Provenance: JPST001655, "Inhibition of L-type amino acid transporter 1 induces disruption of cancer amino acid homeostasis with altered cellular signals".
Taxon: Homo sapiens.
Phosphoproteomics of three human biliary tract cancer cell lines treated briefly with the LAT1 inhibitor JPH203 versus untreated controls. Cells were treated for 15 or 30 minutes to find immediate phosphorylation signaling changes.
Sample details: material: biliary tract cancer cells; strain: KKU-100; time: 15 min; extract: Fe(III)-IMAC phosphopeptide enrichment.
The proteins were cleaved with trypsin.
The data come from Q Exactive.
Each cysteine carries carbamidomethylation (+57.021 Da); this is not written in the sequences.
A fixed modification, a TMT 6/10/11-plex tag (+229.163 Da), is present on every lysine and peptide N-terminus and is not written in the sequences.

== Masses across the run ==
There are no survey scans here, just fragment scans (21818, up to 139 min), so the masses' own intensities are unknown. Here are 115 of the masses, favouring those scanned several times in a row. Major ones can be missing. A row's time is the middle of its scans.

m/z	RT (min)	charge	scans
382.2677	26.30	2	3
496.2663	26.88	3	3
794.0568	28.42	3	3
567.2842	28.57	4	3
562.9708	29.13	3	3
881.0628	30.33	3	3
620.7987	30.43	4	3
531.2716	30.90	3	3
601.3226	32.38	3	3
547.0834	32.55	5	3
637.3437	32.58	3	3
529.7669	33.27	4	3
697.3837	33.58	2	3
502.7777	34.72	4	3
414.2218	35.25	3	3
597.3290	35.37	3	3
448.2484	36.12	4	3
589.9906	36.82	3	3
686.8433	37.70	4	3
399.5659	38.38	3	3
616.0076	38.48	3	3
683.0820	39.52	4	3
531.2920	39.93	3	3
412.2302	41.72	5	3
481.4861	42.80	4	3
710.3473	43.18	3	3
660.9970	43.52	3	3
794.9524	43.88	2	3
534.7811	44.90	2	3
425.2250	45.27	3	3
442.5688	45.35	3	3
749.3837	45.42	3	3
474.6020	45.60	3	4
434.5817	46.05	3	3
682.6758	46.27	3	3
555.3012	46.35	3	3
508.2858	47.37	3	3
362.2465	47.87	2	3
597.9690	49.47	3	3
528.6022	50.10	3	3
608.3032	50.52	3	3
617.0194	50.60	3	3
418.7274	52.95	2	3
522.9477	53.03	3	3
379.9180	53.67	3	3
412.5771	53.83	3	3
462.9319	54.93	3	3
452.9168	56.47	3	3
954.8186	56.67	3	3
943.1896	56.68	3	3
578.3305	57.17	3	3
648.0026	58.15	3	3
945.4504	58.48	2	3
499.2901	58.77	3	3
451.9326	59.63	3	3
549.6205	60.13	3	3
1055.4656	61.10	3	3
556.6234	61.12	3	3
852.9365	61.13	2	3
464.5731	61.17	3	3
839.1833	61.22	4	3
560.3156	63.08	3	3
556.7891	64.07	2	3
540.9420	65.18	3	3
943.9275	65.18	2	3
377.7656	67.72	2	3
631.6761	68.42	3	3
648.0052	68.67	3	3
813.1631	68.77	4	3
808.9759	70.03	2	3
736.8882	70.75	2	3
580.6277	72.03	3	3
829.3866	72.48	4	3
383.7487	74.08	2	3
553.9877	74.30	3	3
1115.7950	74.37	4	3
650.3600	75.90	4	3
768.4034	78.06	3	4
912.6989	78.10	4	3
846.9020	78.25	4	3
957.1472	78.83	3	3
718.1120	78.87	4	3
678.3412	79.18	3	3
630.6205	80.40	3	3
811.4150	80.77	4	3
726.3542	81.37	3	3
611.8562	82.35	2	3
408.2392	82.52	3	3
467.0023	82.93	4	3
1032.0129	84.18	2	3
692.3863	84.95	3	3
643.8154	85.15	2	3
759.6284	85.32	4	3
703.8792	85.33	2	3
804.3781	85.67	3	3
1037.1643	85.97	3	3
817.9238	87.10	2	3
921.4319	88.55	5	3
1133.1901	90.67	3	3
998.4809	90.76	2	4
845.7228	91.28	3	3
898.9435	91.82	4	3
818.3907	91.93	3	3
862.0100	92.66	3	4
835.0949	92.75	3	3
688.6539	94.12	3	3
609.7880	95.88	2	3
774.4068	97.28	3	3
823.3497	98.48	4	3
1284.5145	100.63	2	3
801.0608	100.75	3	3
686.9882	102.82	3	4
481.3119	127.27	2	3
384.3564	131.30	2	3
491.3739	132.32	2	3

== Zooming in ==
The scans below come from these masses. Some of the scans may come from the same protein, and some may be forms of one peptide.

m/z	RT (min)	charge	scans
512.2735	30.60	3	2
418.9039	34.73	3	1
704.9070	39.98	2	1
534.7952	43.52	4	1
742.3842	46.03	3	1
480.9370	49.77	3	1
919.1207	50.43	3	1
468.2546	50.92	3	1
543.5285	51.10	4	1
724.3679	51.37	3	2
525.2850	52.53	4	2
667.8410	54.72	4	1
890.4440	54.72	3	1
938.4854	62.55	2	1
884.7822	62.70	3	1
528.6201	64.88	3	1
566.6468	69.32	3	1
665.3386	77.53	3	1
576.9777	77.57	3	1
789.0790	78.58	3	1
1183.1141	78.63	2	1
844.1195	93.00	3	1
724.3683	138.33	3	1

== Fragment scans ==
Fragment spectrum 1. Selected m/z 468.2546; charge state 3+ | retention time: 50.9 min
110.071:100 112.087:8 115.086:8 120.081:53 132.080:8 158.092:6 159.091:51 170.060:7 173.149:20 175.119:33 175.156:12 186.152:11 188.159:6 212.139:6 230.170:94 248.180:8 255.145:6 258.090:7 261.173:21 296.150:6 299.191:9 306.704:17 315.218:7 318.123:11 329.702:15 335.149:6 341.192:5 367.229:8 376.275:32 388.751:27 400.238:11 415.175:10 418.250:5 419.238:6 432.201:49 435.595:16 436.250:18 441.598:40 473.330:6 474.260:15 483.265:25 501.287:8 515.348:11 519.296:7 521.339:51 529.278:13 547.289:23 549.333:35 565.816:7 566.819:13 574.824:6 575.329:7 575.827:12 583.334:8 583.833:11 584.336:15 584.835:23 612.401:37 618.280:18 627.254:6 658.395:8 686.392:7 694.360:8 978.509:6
Peak annotations:
* 376.275 = y1 +K
* 315.218 = y3 2+ +PR
* 388.751 = y4 2+ +F
* 627.254 = b3 +S[Phospho]TE
* 515.348 = y2-NH3
* 612.401 = y3-NH3
* 306.704 = y3-NH3 2+
* 400.238 = b2-H3PO4
* 529.278 = b3-H3PO4
* 435.595 = precursor-H3PO4 3+
* 112.087 = immonium R-NH3
* 120.081 = immonium F
* 230.170 = cleaved tag
Top candidate: S[Phospho]TEFPRK
Confidence: fair, 80%
Other possibilities: ST[Phospho]EFPRK (speculative, 15%)
The fragments leave the site open.

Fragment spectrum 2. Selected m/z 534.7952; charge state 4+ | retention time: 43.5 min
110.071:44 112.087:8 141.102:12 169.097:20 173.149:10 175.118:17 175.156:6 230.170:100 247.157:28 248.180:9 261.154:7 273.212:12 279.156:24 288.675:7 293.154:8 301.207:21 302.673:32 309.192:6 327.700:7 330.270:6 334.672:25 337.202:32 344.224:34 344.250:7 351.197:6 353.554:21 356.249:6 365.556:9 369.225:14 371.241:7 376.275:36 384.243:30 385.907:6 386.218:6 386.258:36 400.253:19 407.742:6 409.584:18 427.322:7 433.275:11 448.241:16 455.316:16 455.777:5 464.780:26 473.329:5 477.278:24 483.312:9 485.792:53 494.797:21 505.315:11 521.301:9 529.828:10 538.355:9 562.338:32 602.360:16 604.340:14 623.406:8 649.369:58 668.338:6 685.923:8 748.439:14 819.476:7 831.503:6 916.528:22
Peak annotations:
* 376.275 = y1 +K
* 505.315 = y2 +E
* 562.338 = y3 +G
* 649.369 = y4 +S
* 748.439 = y5 +V
* 819.476 = y6 +A
* 916.528 = y7 +P
* 685.923 = y9 2+ +PK
* 301.207 = b1 +A
* 448.241 = b2 +M[Oxidation]
* 293.154 = b3 2+ +H
* 384.243 = b2-CH4SO
* 521.301 = b3-CH4SO
* 668.338 = b4-H3PO4
* 334.672 = b4-H3PO4 2+
* 273.212 = a1
* 623.406 = PKPA internal
* 110.071 = immonium H
* 230.170 = cleaved tag
Top candidate: AM[Oxidation]HT[Phospho]PKPAVSGEK
Confidence: firm, 99%

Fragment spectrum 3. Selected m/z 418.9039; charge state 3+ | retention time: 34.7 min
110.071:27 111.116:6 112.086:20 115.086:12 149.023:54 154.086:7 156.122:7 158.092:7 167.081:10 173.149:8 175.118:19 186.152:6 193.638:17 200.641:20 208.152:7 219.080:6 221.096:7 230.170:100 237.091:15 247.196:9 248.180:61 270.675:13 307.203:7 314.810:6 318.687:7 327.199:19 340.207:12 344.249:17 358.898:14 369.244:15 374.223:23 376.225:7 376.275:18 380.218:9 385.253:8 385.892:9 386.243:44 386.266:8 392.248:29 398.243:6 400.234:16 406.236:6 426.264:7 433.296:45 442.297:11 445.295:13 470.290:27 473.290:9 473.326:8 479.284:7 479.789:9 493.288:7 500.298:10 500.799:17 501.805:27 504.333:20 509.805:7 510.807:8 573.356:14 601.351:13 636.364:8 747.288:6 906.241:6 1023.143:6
Peak annotations:
* 376.275 = y1 +K
* 433.296 = y2 +G
* 504.333 = y3 +A
* 193.638 = b1 2+ +R
* 573.356 = y4-H3PO4
* 470.290 = b2-NH3
* 327.199 = b4-H3PO4 2+
* 386.243 = precursor-H3PO4 3+
* 112.086 = immonium R-NH3
* 230.170 = cleaved tag
Top candidate: RTPS[Phospho]AGK
Confidence: good, 90%
Other possibilities: RT[Phospho]PSAGK (speculative, 5%)
The fragments leave the site open.

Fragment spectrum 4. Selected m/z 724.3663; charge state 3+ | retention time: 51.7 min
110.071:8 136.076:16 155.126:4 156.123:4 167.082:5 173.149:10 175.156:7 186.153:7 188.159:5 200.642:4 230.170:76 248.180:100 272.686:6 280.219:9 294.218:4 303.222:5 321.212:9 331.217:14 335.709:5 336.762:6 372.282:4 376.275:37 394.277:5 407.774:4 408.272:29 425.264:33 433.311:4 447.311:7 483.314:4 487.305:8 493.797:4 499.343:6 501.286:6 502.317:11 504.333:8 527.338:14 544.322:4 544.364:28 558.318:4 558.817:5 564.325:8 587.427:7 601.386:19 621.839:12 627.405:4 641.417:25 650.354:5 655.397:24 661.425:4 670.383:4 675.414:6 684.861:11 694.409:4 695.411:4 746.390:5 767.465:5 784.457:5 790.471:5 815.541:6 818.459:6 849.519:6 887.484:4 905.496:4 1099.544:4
Peak annotations:
* 376.275 = y1 +K
* 504.333 = y2 +Q
* 601.386 = y3 +P
* 331.217 = b1 +T
* 527.338 = b3 +PV
* 655.397 = b4 +Q
* 818.459 = b5 +Y
* 905.496 = b6 +S
* 487.305 = y2-NH3
* 335.709 = y4-H3PO4 2+
* 784.457 = y5-H3PO4
* 887.484 = b6-H2O
* 303.222 = a1
* 499.343 = a3
* 627.405 = a4
* 136.076 = immonium Y
* 230.170 = cleaved tag
Top candidate: TPVQYSQQQNS[Phospho]PQK
Confidence: firm, 99%

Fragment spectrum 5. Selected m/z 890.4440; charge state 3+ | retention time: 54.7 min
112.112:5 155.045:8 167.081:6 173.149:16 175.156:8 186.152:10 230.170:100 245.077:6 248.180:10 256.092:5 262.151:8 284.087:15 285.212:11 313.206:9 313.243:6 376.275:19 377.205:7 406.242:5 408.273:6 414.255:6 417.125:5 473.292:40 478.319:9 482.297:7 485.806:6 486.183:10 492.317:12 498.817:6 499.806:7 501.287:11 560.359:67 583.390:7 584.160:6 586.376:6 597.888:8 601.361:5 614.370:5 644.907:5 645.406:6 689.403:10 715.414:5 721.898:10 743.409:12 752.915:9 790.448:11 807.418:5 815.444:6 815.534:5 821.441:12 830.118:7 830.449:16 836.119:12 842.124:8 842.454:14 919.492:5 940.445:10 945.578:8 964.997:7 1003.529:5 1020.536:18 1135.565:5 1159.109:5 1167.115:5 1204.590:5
Peak annotations:
* 376.275 = y1 +K
* 560.359 = y3 +PS
* 689.403 = y4 +E
* 790.448 = y5 +T
* 919.492 = y6 +E
* 1020.536 = y7 +T
* 1135.565 = y8 +D
* 377.205 = b1 +M[Oxidation]
* 807.418 = b5
* 1204.590 = y9-H3PO4
* 414.255 = b2-CH4SO
* 501.287 = b3-CH4SO
* 614.370 = b4-CH4SO
* 743.409 = b5-CH4SO
* 230.170 = cleaved tag
Top candidate: M[Oxidation]TSLETKTS[Phospho]DTETEPSK at M+1
Confidence: tentative, 60%
Other possibilities: M[Oxidation]TSLET[Phospho]KTSDTETEPSK at M+1 (speculative, 10%); M[Oxidation]TSLETKT[Phospho]SDTETEPSK at M+1 (speculative, 10%); M[Oxidation]TS[Phospho]LETKTSDTETEPSK at M+1 (speculative, 5%)
The fragments leave the site open.

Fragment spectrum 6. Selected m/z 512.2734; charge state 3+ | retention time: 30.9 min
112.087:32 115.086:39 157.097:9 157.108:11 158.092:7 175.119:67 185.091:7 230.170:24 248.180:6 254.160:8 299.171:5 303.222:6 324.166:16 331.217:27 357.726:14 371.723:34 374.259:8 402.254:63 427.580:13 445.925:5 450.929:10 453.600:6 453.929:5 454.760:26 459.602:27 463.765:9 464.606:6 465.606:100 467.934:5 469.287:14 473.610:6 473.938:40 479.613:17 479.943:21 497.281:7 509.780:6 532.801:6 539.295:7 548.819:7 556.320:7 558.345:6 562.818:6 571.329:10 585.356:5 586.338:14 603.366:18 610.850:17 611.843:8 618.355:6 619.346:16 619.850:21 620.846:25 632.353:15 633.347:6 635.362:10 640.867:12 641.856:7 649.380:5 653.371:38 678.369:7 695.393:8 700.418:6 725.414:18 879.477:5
Peak annotations: no assignments
Top candidate: none found

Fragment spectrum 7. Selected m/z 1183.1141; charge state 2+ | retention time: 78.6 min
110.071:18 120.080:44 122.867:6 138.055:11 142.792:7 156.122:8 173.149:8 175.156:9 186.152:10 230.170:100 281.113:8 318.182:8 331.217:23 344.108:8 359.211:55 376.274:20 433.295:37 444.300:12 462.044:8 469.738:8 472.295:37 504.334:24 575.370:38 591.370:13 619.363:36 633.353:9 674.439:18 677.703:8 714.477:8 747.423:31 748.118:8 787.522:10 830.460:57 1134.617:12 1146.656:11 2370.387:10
Peak annotations:
* 376.274 = y1 +K
* 433.295 = y2 +G
* 504.334 = y3 +A
* 575.370 = y4 +A
* 674.439 = y5 +V
* 787.522 = y6 +L
* 1146.656 = y9 +TEE
* 359.211 = b1 +E
* 472.295 = b2 +L
* 619.363 = b3 +F
* 747.423 = b4 +Q
* 633.353 = y10-H2O 2+
* 830.460 = b5-H3PO4
* 331.217 = a1
* 444.300 = a2
* 591.370 = a3
* 110.071 = immonium H
* 120.080 = immonium F
* 230.170 = cleaved tag
Top candidate: ELFQT[Phospho]PGHTEELVAAGK
Confidence: good, 90%
Other possibilities: ELFQTPGHT[Phospho]EELVAAGK (speculative, 10%)
The fragments leave the site open.

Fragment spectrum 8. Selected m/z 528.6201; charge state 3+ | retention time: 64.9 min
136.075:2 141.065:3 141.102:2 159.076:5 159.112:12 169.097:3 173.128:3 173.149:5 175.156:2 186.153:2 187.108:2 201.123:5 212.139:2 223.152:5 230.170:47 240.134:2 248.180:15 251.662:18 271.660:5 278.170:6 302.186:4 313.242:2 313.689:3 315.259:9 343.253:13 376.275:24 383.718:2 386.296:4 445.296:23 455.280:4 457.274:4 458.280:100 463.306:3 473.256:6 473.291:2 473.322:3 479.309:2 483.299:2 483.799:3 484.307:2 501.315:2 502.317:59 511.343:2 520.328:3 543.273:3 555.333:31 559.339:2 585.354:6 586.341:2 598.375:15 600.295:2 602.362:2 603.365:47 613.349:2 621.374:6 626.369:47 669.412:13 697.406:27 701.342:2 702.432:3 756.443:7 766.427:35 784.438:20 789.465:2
Peak annotations:
* 376.275 = y1 +K
* 543.273 = y2 +S[Phospho]
* 600.295 = y3 +G
* 701.342 = y4 +T
* 343.253 = b1 +L
* 458.280 = b2 +D
* 555.333 = b3 +P
* 626.369 = b4 +A
* 697.406 = b5 +A
* 784.438 = b6 +S
* 445.296 = y2-H3PO4
* 223.152 = y2-H3PO4 2+
* 502.317 = y3-H3PO4
* 251.662 = y3-H3PO4 2+
* 603.365 = y4-H3PO4
* 302.186 = y4-H3PO4 2+
* 702.432 = y5-H3PO4
* 789.465 = y6-H3PO4
* 766.427 = b6-H2O
* 315.259 = a1
* 598.375 = a4
* 669.412 = a5
* 756.443 = a6
* 141.065 = AS-H2O internal
* 141.102 = PA-CO internal
* 159.076 = AS internal
* 159.112 = SV-CO internal
* 169.097 = PA internal
* 173.128 = VT-CO internal
* 187.108 = SV internal
* 201.123 = VT internal
* 240.134 = PAA internal
* 230.170 = cleaved tag
Top candidate: LDPAASVTGS[Phospho]K
Confidence: firm, 99%

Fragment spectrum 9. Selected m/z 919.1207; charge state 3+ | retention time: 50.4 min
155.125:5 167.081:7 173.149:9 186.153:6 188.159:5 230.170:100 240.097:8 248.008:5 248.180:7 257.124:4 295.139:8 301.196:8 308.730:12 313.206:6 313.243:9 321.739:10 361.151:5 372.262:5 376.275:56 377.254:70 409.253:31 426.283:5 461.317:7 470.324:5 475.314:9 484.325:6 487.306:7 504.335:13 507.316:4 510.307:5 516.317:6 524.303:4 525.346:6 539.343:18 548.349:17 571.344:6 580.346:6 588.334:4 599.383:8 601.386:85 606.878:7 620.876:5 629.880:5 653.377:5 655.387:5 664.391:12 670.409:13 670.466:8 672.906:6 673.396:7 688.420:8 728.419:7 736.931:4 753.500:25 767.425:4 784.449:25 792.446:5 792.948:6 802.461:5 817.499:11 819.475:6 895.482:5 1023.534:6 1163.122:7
Compared with scan 4, the neutral mass is about 584.26 Da heavier. Recurring here: that scan's y1, y2 and y3.
Peak annotations:
* 376.275 = y1 +K
* 504.335 = y2 +Q
* 601.386 = y3 +P
* 301.196 = y3 2+
* 487.306 = y2-NH3
* 670.409 = y4-H3PO4
* 784.449 = y5-H3PO4
* 670.466 = b2-CH4SO
* 817.499 = b3-H3PO4
* 409.253 = b3-H3PO4 2+
* 507.316 = b5-H3PO4 2+
* 571.344 = b6-H3PO4 2+
* 230.170 = cleaved tag
Top candidate: M[Oxidation]KT[Phospho]PVQYSQQQNS[Phospho]PQK
Confidence: tentative, 55%
Other possibilities: M[Oxidation]KT[Phospho]PVQYS[Phospho]QQQNSPQK (speculative, 25%); M[Oxidation]KT[Phospho]PVQY[Phospho]SQQQNSPQK (speculative, 20%)
The fragments leave the site open.

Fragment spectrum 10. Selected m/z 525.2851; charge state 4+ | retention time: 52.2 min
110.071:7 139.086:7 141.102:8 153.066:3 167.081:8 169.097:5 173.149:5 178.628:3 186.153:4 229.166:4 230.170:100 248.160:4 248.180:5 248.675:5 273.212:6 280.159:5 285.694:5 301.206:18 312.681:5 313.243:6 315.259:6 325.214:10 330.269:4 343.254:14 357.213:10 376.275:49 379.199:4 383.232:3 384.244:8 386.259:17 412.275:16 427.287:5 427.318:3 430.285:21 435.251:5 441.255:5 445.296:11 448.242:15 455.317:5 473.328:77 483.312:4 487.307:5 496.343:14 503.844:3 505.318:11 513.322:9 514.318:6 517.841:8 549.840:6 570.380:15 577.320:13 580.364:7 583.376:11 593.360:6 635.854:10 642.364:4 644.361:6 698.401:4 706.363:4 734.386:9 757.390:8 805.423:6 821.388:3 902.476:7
Peak annotations:
* 376.275 = y1 +K
* 505.318 = y2 +E
* 734.386 = y5 +GGD
* 805.423 = y6 +A
* 902.476 = y7 +P
* 301.206 = b1 +A
* 448.242 = b2 +M[Oxidation]
* 487.307 = y2-H2O
* 384.244 = b2-CH4SO
* 644.361 = b4-H3PO4
* 821.388 = b5-H2O
* 549.840 = b6-H3PO4 2+
* 273.212 = a1
* 583.376 = KPAG internal
* 230.170 = cleaved tag
Top candidate: AM[Oxidation]LT[Phospho]PKPAGGDEK
Confidence: firm, 99%

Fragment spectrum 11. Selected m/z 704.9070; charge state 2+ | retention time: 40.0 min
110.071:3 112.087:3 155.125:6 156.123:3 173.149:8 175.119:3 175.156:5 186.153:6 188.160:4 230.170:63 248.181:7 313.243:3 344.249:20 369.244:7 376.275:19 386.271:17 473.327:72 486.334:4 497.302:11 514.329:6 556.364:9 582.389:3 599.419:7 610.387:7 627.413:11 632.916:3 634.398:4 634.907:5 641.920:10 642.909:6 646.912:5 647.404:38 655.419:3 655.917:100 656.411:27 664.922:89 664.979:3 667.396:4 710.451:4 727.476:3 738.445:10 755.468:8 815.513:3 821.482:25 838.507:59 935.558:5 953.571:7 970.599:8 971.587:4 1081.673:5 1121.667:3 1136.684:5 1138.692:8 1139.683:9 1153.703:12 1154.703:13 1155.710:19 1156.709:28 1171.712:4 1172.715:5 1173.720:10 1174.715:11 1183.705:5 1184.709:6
Peak annotations:
* 376.275 = y1 +K
* 473.327 = y2 +P
* 386.271 = b1 +R
* 514.329 = b2 +Q
* 627.413 = b3 +L
* 755.468 = b4 +Q
* 556.364 = y3-H3PO4
* 497.302 = b2-NH3
* 610.387 = b3-NH3
* 738.445 = b4-NH3
* 838.507 = b5-H3PO4
* 935.558 = b6-H3PO4
* 486.334 = a2
* 599.419 = a3
* 727.476 = a4
* 655.917 = precursor-H3PO4 2+
* 112.087 = immonium R-NH3
* 230.170 = cleaved tag
Top candidate: RQLQT[Phospho]PK
Confidence: firm, 99%

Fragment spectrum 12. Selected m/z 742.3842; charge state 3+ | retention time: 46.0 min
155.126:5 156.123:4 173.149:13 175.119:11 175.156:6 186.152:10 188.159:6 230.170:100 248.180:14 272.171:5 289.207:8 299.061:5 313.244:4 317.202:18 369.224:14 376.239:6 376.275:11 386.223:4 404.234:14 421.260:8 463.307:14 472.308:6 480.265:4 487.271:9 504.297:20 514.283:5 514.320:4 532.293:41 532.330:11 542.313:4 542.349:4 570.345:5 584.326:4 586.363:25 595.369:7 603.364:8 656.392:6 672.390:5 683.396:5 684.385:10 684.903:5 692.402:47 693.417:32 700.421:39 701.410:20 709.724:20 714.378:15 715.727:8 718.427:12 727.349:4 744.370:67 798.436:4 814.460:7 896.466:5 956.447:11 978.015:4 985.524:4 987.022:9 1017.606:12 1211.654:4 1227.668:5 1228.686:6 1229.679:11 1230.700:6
Peak annotations:
* 376.275 = y1 +K
* 463.307 = y2 +S
* 317.202 = b1 +S
* 404.234 = b2 +S
* 532.293 = b3 +Q
* 744.370 = b5 +PD
* 956.447 = b7 +PD
* 714.378 = b9 2+ +KN
* 532.330 = y3-H3PO4
* 603.364 = y4-H3PO4
* 700.421 = y5-H3PO4
* 814.460 = y6-H3PO4
* 586.363 = y7-H3PO4 2+
* 692.402 = y9-H3PO4 2+
* 386.223 = b2-H2O
* 514.283 = b3-H2O
* 727.349 = b5-NH3
* 289.207 = a1
* 376.239 = a2
* 504.297 = a3
* 709.724 = precursor-H3PO4 3+
* 472.308 = KN internal
* 570.345 = PDK internal
* 684.385 = PDKN internal
* 896.466 = PDPDKN internal
* 230.170 = cleaved tag
Top candidate: SSQPDPDKNPAS[Phospho]SK
Confidence: firm, 98%

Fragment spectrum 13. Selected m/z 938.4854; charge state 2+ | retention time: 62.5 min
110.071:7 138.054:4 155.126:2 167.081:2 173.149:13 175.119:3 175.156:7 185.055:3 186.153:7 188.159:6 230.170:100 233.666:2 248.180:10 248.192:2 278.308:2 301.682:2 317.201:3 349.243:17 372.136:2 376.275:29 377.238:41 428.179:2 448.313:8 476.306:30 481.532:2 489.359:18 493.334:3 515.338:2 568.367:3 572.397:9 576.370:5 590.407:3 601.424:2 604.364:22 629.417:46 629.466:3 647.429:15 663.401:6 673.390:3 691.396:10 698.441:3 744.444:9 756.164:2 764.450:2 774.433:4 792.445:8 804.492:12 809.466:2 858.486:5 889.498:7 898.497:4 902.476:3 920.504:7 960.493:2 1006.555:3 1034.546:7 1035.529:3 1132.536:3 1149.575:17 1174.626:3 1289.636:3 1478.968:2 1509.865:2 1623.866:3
Peak annotations:
* 376.275 = y1 +K
* 489.359 = y2 +L
* 377.238 = b1 +F
* 476.306 = b2 +V
* 604.364 = b3 +Q
* 691.396 = b4 +S
* 792.445 = b5 +T
* 920.504 = b6 +Q
* 1034.546 = b7 +N
* 1149.575 = b8 +N[Deamidated]
* 572.397 = y3-H3PO4
* 629.417 = y4-H3PO4
* 744.444 = y5-H3PO4
* 858.486 = y6-H3PO4
* 1174.626 = y9-H3PO4
* 673.390 = b4-H2O
* 774.433 = b5-H2O
* 1132.536 = b8-NH3
* 1289.636 = b10-H3PO4
* 349.243 = a1
* 448.313 = a2
* 576.370 = a3
* 663.401 = a4
* 764.450 = a5
* 1006.555 = a7
* 889.498 = precursor-H3PO4 2+
* 230.170 = cleaved tag
Top candidate: FVQSTQNN[Deamidated]GT[Phospho]LK
Confidence: good, 90%

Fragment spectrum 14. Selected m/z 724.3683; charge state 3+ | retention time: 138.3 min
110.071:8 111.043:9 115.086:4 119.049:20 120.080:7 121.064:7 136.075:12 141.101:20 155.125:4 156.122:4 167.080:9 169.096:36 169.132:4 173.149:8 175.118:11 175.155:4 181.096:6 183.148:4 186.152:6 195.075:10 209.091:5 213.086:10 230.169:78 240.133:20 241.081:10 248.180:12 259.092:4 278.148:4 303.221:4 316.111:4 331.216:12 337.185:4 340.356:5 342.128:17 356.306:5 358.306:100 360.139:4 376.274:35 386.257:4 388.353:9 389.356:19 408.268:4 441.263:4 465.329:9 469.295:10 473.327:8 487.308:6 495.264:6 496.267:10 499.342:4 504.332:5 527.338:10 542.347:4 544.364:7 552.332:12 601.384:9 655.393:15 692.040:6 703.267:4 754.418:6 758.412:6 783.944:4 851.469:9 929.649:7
Peak annotations:
* 376.274 = y1 +K
* 504.332 = y2 +Q
* 601.384 = y3 +P
* 331.216 = b1 +T
* 527.338 = b3 +PV
* 655.393 = b4 +Q
* 487.308 = y2-NH3
* 303.221 = a1
* 499.342 = a3
* 136.075 = immonium Y
* 230.169 = cleaved tag
Top candidate: TPVQYSQQQNS[Phospho]PQK
Confidence: tentative, 40%
Other possibilities: TPVQY[Phospho]SQQQNSPQK (speculative, 35%); TPVQYS[Phospho]QQQNSPQK (speculative, 10%)
The fragments leave the site open.

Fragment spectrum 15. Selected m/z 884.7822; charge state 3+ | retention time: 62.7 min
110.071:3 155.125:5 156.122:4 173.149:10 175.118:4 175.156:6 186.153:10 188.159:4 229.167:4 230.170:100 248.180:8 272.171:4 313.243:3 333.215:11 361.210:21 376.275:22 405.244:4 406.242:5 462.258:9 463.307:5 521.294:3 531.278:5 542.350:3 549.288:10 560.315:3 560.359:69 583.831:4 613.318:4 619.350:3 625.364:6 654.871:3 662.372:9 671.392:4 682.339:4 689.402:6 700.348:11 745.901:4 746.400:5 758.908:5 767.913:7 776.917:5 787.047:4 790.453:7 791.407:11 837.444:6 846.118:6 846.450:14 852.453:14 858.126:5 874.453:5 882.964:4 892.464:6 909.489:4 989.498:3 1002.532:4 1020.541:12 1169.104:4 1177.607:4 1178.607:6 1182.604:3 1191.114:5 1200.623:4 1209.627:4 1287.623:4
Peak annotations:
* 376.275 = y1 +K
* 463.307 = y2 +S
* 560.359 = y3 +P
* 689.402 = y4 +E
* 790.453 = y5 +T
* 1020.541 = y7 +TE
* 361.210 = b1 +M
* 462.258 = b2 +T
* 549.288 = b3 +S
* 662.372 = b4 +L
* 892.464 = b6 +ET
* 625.364 = b7 2+ +K
* 542.350 = y3-H2O
* 272.171 = y3-NH3 2+
* 671.392 = y4-H2O
* 1002.532 = y7-H2O
* 531.278 = b3-H2O
* 874.453 = b6-H2O
* 767.913 = b10-H3PO4 2+
* 882.964 = b12-H3PO4 2+
* 333.215 = a1
* 521.294 = a3
* 230.170 = cleaved tag
Top candidate: MTSLETKTS[Phospho]DTETEPSK
Confidence: tentative, 50%
Other possibilities: MTSLETKT[Phospho]SDTETEPSK (tentative, 45%)
The fragments leave the site open.

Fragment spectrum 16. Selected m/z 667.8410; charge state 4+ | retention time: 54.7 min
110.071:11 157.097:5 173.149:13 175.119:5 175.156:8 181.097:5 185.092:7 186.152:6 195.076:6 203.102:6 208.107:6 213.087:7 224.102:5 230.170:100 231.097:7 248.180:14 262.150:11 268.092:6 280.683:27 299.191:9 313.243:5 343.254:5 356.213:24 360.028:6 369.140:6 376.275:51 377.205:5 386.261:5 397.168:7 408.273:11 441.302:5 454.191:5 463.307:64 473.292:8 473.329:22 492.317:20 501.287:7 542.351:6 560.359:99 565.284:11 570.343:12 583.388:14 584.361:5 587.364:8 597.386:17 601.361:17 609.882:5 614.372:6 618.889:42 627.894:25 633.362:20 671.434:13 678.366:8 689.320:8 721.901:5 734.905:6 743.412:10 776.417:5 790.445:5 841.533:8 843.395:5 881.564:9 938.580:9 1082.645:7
Peak annotations:
* 376.275 = y1 +K
* 463.307 = y2 +S
* 560.359 = y3 +P
* 280.683 = y3 2+
* 790.445 = y5 +TE
* 377.205 = b1 +M[Oxidation]
* 565.284 = b3 +TS
* 678.366 = b4 +L
* 633.362 = b7 2+ +ETK
* 542.351 = y3-H2O
* 501.287 = b3-CH4SO
* 614.372 = b4-CH4SO
* 743.412 = b5-CH4SO
* 230.170 = cleaved tag
Top candidate: M[Oxidation]TSLETKTS[Phospho]DTETEPSK
Confidence: tentative, 40%
Other possibilities: M[Oxidation]TSLETKTSDT[Phospho]ETEPSK (speculative, 25%); M[Oxidation]TSLETKT[Phospho]SDTETEPSK (speculative, 20%)
The fragments leave the site open.

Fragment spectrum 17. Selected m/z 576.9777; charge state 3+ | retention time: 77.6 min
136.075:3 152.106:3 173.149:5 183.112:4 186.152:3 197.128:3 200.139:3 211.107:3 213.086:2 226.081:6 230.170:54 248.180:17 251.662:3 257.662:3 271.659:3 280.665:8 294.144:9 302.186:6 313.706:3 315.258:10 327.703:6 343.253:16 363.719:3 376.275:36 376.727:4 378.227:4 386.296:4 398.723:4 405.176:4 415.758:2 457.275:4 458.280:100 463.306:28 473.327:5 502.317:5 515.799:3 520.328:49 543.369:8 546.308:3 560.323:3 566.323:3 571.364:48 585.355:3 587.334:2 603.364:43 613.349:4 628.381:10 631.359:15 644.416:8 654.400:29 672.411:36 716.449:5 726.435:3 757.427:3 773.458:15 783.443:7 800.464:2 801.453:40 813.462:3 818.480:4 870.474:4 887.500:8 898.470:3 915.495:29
Peak annotations:
* 376.275 = y1 +K
* 463.306 = y2 +S
* 520.328 = y3 +G
* 343.253 = b1 +L
* 458.280 = b2 +D
* 571.364 = b3 +L
* 672.411 = b4 +T
* 801.453 = b5 +E
* 915.495 = b6 +N
* 502.317 = y3-H2O
* 251.662 = y3-H2O 2+
* 603.364 = y4-H3PO4
* 302.186 = y4-H3PO4 2+
* 716.449 = y5-H3PO4
* 587.334 = y9-H3PO4 2+
* 654.400 = b4-H2O
* 783.443 = b5-H2O
* 898.470 = b6-NH3
* 315.258 = a1
* 543.369 = a3
* 644.416 = a4
* 773.458 = a5
* 887.500 = a6
* 230.170 = cleaved tag
Top candidate: LDLTENLT[Phospho]GSK
Confidence: firm, 99%

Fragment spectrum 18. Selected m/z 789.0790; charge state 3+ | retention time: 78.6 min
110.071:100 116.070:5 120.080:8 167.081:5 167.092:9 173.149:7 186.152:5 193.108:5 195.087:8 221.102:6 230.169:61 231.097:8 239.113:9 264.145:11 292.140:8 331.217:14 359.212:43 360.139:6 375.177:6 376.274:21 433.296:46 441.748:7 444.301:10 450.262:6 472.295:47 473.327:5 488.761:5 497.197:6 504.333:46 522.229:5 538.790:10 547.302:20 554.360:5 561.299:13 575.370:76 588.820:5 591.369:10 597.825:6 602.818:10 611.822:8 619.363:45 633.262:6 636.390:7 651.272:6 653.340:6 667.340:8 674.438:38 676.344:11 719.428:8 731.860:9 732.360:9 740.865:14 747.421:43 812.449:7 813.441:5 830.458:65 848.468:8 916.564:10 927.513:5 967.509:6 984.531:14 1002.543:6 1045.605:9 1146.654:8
The same neutral mass as scan 7, in a different charge state and at about the same time. Recurring here: scan 7's b3, b4, y1, y2, y3, y4, y5 and y9.
Peak annotations:
* 376.274 = y1 +K
* 433.296 = y2 +G
* 504.333 = y3 +A
* 575.370 = y4 +A
* 674.438 = y5 +V
* 916.564 = y7 +EL
* 1045.605 = y8 +E
* 1146.654 = y9 +T
* 359.212 = b1 +E
* 472.295 = b2 +L
* 619.363 = b3 +F
* 747.421 = b4 +Q
* 830.458 = b5-H3PO4
* 927.513 = b6-H3PO4
* 984.531 = b7-H3PO4
* 561.299 = b8-H3PO4 2+
* 611.822 = b9-H3PO4 2+
* 676.344 = b10-H3PO4 2+
* 740.865 = b11-H3PO4 2+
* 331.217 = a1
* 444.301 = a2
* 591.369 = a3
* 719.428 = a4
* 167.092 = GH-CO internal
* 195.087 = GH internal
* 221.102 = HT-H2O internal
* 231.097 = TE internal
* 239.113 = HT internal
* 292.140 = PGH internal
* 360.139 = TEE internal
* 497.197 = HTEE internal
* 522.229 = PGHTE internal
* 651.272 = PGHTEE internal
* 110.071 = immonium H
* 120.080 = immonium F
* 230.169 = cleaved tag
Top candidate: ELFQT[Phospho]PGHTEELVAAGK
Confidence: good, 90%
Other possibilities: ELFQTPGHT[Phospho]EELVAAGK (speculative, 10%)
The fragments leave the site open.

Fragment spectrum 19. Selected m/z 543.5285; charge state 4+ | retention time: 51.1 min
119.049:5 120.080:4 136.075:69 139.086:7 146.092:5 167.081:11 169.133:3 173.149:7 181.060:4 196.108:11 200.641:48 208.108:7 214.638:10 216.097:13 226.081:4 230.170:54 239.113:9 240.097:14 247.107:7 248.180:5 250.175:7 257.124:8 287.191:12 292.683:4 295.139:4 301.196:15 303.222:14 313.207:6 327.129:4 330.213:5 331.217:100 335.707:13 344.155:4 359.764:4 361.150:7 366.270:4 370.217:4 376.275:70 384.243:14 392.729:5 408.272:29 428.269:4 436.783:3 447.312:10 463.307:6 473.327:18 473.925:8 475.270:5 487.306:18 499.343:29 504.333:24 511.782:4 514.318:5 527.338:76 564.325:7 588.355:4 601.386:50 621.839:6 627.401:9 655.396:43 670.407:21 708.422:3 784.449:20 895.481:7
Same neutral mass as scan 4, at another charge. The peaks in common include scan 4's b1, b3, b4, y1, y2 and y3.
Peak annotations:
* 376.275 = y1 +K
* 504.333 = y2 +Q
* 601.386 = y3 +P
* 301.196 = y3 2+
* 331.217 = b1 +T
* 428.269 = b2 +P
* 527.338 = b3 +V
* 655.396 = b4 +Q
* 487.306 = y2-NH3
* 292.683 = y3-NH3 2+
* 670.407 = y4-H3PO4
* 335.707 = y4-H3PO4 2+
* 784.449 = y5-H3PO4
* 392.729 = y5-H3PO4 2+
* 303.222 = a1
* 499.343 = a3
* 627.401 = a4
* 216.097 = SQ internal
* 257.124 = QQ internal
* 344.155 = SQQ internal
* 136.075 = immonium Y
* 230.170 = cleaved tag
Top candidate: TPVQYSQQQNS[Phospho]PQK
Confidence: firm, 99%

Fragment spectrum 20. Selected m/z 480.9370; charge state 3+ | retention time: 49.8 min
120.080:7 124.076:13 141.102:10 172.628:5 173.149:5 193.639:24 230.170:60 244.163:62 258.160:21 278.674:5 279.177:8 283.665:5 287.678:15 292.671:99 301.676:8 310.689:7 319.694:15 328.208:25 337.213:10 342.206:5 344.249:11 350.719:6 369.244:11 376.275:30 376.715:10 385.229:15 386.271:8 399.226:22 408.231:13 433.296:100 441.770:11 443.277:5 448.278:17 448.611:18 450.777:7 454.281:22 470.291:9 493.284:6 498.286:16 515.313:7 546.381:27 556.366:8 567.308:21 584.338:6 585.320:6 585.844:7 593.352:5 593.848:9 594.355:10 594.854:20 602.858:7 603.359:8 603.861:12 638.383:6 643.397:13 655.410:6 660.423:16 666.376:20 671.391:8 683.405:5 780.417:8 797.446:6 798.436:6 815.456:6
Peak annotations:
* 376.275 = y1 +K
* 433.296 = y2 +G
* 546.381 = y3 +L
* 660.423 = y4 +N
* 386.271 = b1 +R
* 193.639 = b1 2+
* 515.313 = b2 +E
* 258.160 = b2 2+
* 643.397 = y4-NH3
* 498.286 = b2-NH3
* 584.338 = b3-H3PO4
* 292.671 = b3-H3PO4 2+
* 683.405 = b4-H3PO4
* 342.206 = b4-H3PO4 2+
* 797.446 = b5-H3PO4
* 399.226 = b5-H3PO4 2+
* 448.278 = precursor-H3PO4 3+
* 230.170 = cleaved tag
* 448.611 = precursor-H3PO4 3+ 13C
Top candidate: RES[Phospho]VNLGK
Confidence: firm, 99%

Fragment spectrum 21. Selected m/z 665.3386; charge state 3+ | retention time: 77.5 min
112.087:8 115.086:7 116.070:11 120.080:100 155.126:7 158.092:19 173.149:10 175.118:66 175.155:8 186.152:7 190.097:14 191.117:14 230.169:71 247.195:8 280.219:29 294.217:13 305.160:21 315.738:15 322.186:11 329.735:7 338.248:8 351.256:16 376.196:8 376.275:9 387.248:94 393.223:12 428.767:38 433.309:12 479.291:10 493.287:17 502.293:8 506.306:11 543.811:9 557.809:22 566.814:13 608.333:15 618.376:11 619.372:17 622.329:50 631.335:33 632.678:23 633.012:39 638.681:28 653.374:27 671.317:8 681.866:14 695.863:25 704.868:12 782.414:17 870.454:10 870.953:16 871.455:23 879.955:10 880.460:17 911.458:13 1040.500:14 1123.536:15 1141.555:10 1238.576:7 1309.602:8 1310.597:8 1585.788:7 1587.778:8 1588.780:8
Peak annotations:
* 175.118 = y1 +R
* 322.186 = y2 +F
* 393.223 = y3 +A
* 506.306 = y4 +L
* 653.374 = y5 +F
* 782.414 = y6 +E
* 911.458 = y7 +E
* 1040.500 = y8 +E
* 294.217 = b1 2+ +K
* 329.735 = b2 2+ +A
* 387.248 = b3 2+ +D
* 671.317 = b7 2+
* 158.092 = y1-NH3
* 305.160 = y2-NH3
* 376.196 = y3-NH3
* 1123.536 = y9-H3PO4
* 1309.602 = y11-H3PO4
* 428.767 = b4-H3PO4 2+
* 493.287 = b5-H3PO4 2+
* 557.809 = b6-H3PO4 2+
* 622.329 = b7-H3PO4 2+
* 695.863 = b8-H3PO4 2+
* 632.678 = precursor-H3PO4 3+
* 112.087 = immonium R-NH3
* 120.080 = immonium F
* 230.169 = cleaved tag
* 633.012 = precursor-H3PO4 3+ 13C
* 1310.597 = y11-H3PO4 13C
Top candidate: KADT[Phospho]EEEFLAFR
Confidence: firm, 99%

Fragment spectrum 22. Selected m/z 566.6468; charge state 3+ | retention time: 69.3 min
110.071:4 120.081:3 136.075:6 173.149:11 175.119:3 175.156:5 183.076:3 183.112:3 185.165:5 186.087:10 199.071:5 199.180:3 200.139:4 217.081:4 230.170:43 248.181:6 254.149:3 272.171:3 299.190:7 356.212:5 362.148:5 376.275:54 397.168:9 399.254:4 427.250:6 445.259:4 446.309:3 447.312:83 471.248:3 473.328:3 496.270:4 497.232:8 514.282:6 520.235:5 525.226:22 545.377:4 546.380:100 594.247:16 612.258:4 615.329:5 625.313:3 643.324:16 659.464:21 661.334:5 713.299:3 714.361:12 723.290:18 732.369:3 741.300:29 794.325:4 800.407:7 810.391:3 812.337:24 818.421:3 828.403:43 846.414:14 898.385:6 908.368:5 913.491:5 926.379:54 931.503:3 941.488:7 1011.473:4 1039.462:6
Peak annotations:
* 376.275 = y1 +K
* 447.312 = y2 +A
* 546.380 = y3 +V
* 659.464 = y4 +I
* 397.168 = b1 +S[Phospho]
* 525.226 = b3 +GA
* 612.258 = b4 +S
* 741.300 = b5 +E
* 812.337 = b6 +A
* 926.379 = b7 +N
* 1039.462 = b8 +L
* 356.212 = b2-H3PO4
* 427.250 = b3-H3PO4
* 514.282 = b4-H3PO4
* 594.247 = b4-H2O
* 643.324 = b5-H3PO4
* 723.290 = b5-H2O
* 714.361 = b6-H3PO4
* 794.325 = b6-H2O
* 828.403 = b7-H3PO4
* 908.368 = b7-H2O
* 941.488 = b8-H3PO4
* 497.232 = a3
* 898.385 = a7
* 1011.473 = a8
* 186.087 = AN internal
* 199.071 = SE-H2O internal
* 217.081 = SE internal
* 230.170 = cleaved tag
Top candidate: S[Phospho]GASEANLIVAK
Confidence: firm, 99%

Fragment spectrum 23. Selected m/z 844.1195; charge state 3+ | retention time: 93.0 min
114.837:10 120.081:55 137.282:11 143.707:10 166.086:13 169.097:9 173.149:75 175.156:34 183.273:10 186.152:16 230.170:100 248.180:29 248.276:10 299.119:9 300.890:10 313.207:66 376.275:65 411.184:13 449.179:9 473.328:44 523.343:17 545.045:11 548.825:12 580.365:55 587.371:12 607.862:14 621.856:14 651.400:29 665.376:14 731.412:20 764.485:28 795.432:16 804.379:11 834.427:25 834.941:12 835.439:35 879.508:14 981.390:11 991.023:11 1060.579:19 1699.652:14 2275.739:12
Peak annotations:
* 376.275 = y1 +K
* 523.343 = y2 +F
* 580.365 = y3 +G
* 651.400 = y4 +A
* 764.485 = y5 +L
* 879.508 = y6 +D
* 1060.579 = y15 2+
* 411.184 = b1 +T[Phospho]
* 548.825 = b6-H3PO4 2+
* 834.941 = b11-H3PO4 2+
* 120.081 = immonium F
* 230.170 = cleaved tag
Top candidate: T[Phospho]PKEEAQSLEDLAGFK
Confidence: firm, 99%

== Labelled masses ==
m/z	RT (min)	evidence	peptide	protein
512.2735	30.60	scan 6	unassigned	-
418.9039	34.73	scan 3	RTPS[Phospho]AGK (site uncertain)	MKI67
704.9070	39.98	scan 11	RQLQT[Phospho]PK	MKI67
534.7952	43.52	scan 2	AM[Oxidation]HT[Phospho]PKPAVSGEK	MKI67
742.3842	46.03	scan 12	SSQPDPDKNPAS[Phospho]SK	MKI67
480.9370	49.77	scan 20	RES[Phospho]VNLGK	MKI67
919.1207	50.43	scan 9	M[Oxidation]KT[Phospho]PVQYSQQQNS[Phospho]PQK (site uncertain)	MKI67
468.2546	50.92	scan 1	S[Phospho]TEFPRK (site uncertain)	MKI67
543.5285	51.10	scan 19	TPVQYSQQQNS[Phospho]PQK	MKI67
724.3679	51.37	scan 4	TPVQYSQQQNS[Phospho]PQK	MKI67
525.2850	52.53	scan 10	AM[Oxidation]LT[Phospho]PKPAGGDEK	MKI67
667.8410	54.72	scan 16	M[Oxidation]TSLETKTS[Phospho]DTETEPSK (only a guess)	MKI67, if the peptide is right
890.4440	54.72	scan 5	M[Oxidation]TSLETKTS[Phospho]DTETEPSK at M+1 (site uncertain)	MKI67
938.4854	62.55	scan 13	FVQSTQNN[Deamidated]GT[Phospho]LK	DOCK10
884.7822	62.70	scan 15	MTSLETKTS[Phospho]DTETEPSK (site uncertain)	MKI67
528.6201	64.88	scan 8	LDPAASVTGS[Phospho]K	MKI67
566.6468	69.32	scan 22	S[Phospho]GASEANLIVAK	MKI67
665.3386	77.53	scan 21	KADT[Phospho]EEEFLAFR	MKI67
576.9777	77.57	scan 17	LDLTENLT[Phospho]GSK	MKI67
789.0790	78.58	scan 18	ELFQT[Phospho]PGHTEELVAAGK (site uncertain)	MKI67
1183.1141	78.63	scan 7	ELFQT[Phospho]PGHTEELVAAGK (site uncertain)	MKI67
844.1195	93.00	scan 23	T[Phospho]PKEEAQSLEDLAGFK	MKI67
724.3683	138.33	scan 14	TPVQYSQQQNS[Phospho]PQK (site uncertain)	MKI67

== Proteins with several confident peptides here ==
- Scans 1, 2, 3, 4, 5, 7, 8, 9, 10, 11, 12, 14, 15, 17, 18, 19, 20, 21, 22 and 23: 16 peptides of Proliferation marker protein Ki-67 (MKI67, P46013). These scans cover residues 108-114, 345-360, 372-379, 648-659, 851-867, 1091-1106, 1173-1185, 1209-1215, 1229-1245, 1320-1330, 1442-1452, 1530-1549, 1617-1630 and 1761-1772 of its 3256 residues. Scan 16 may belong here too.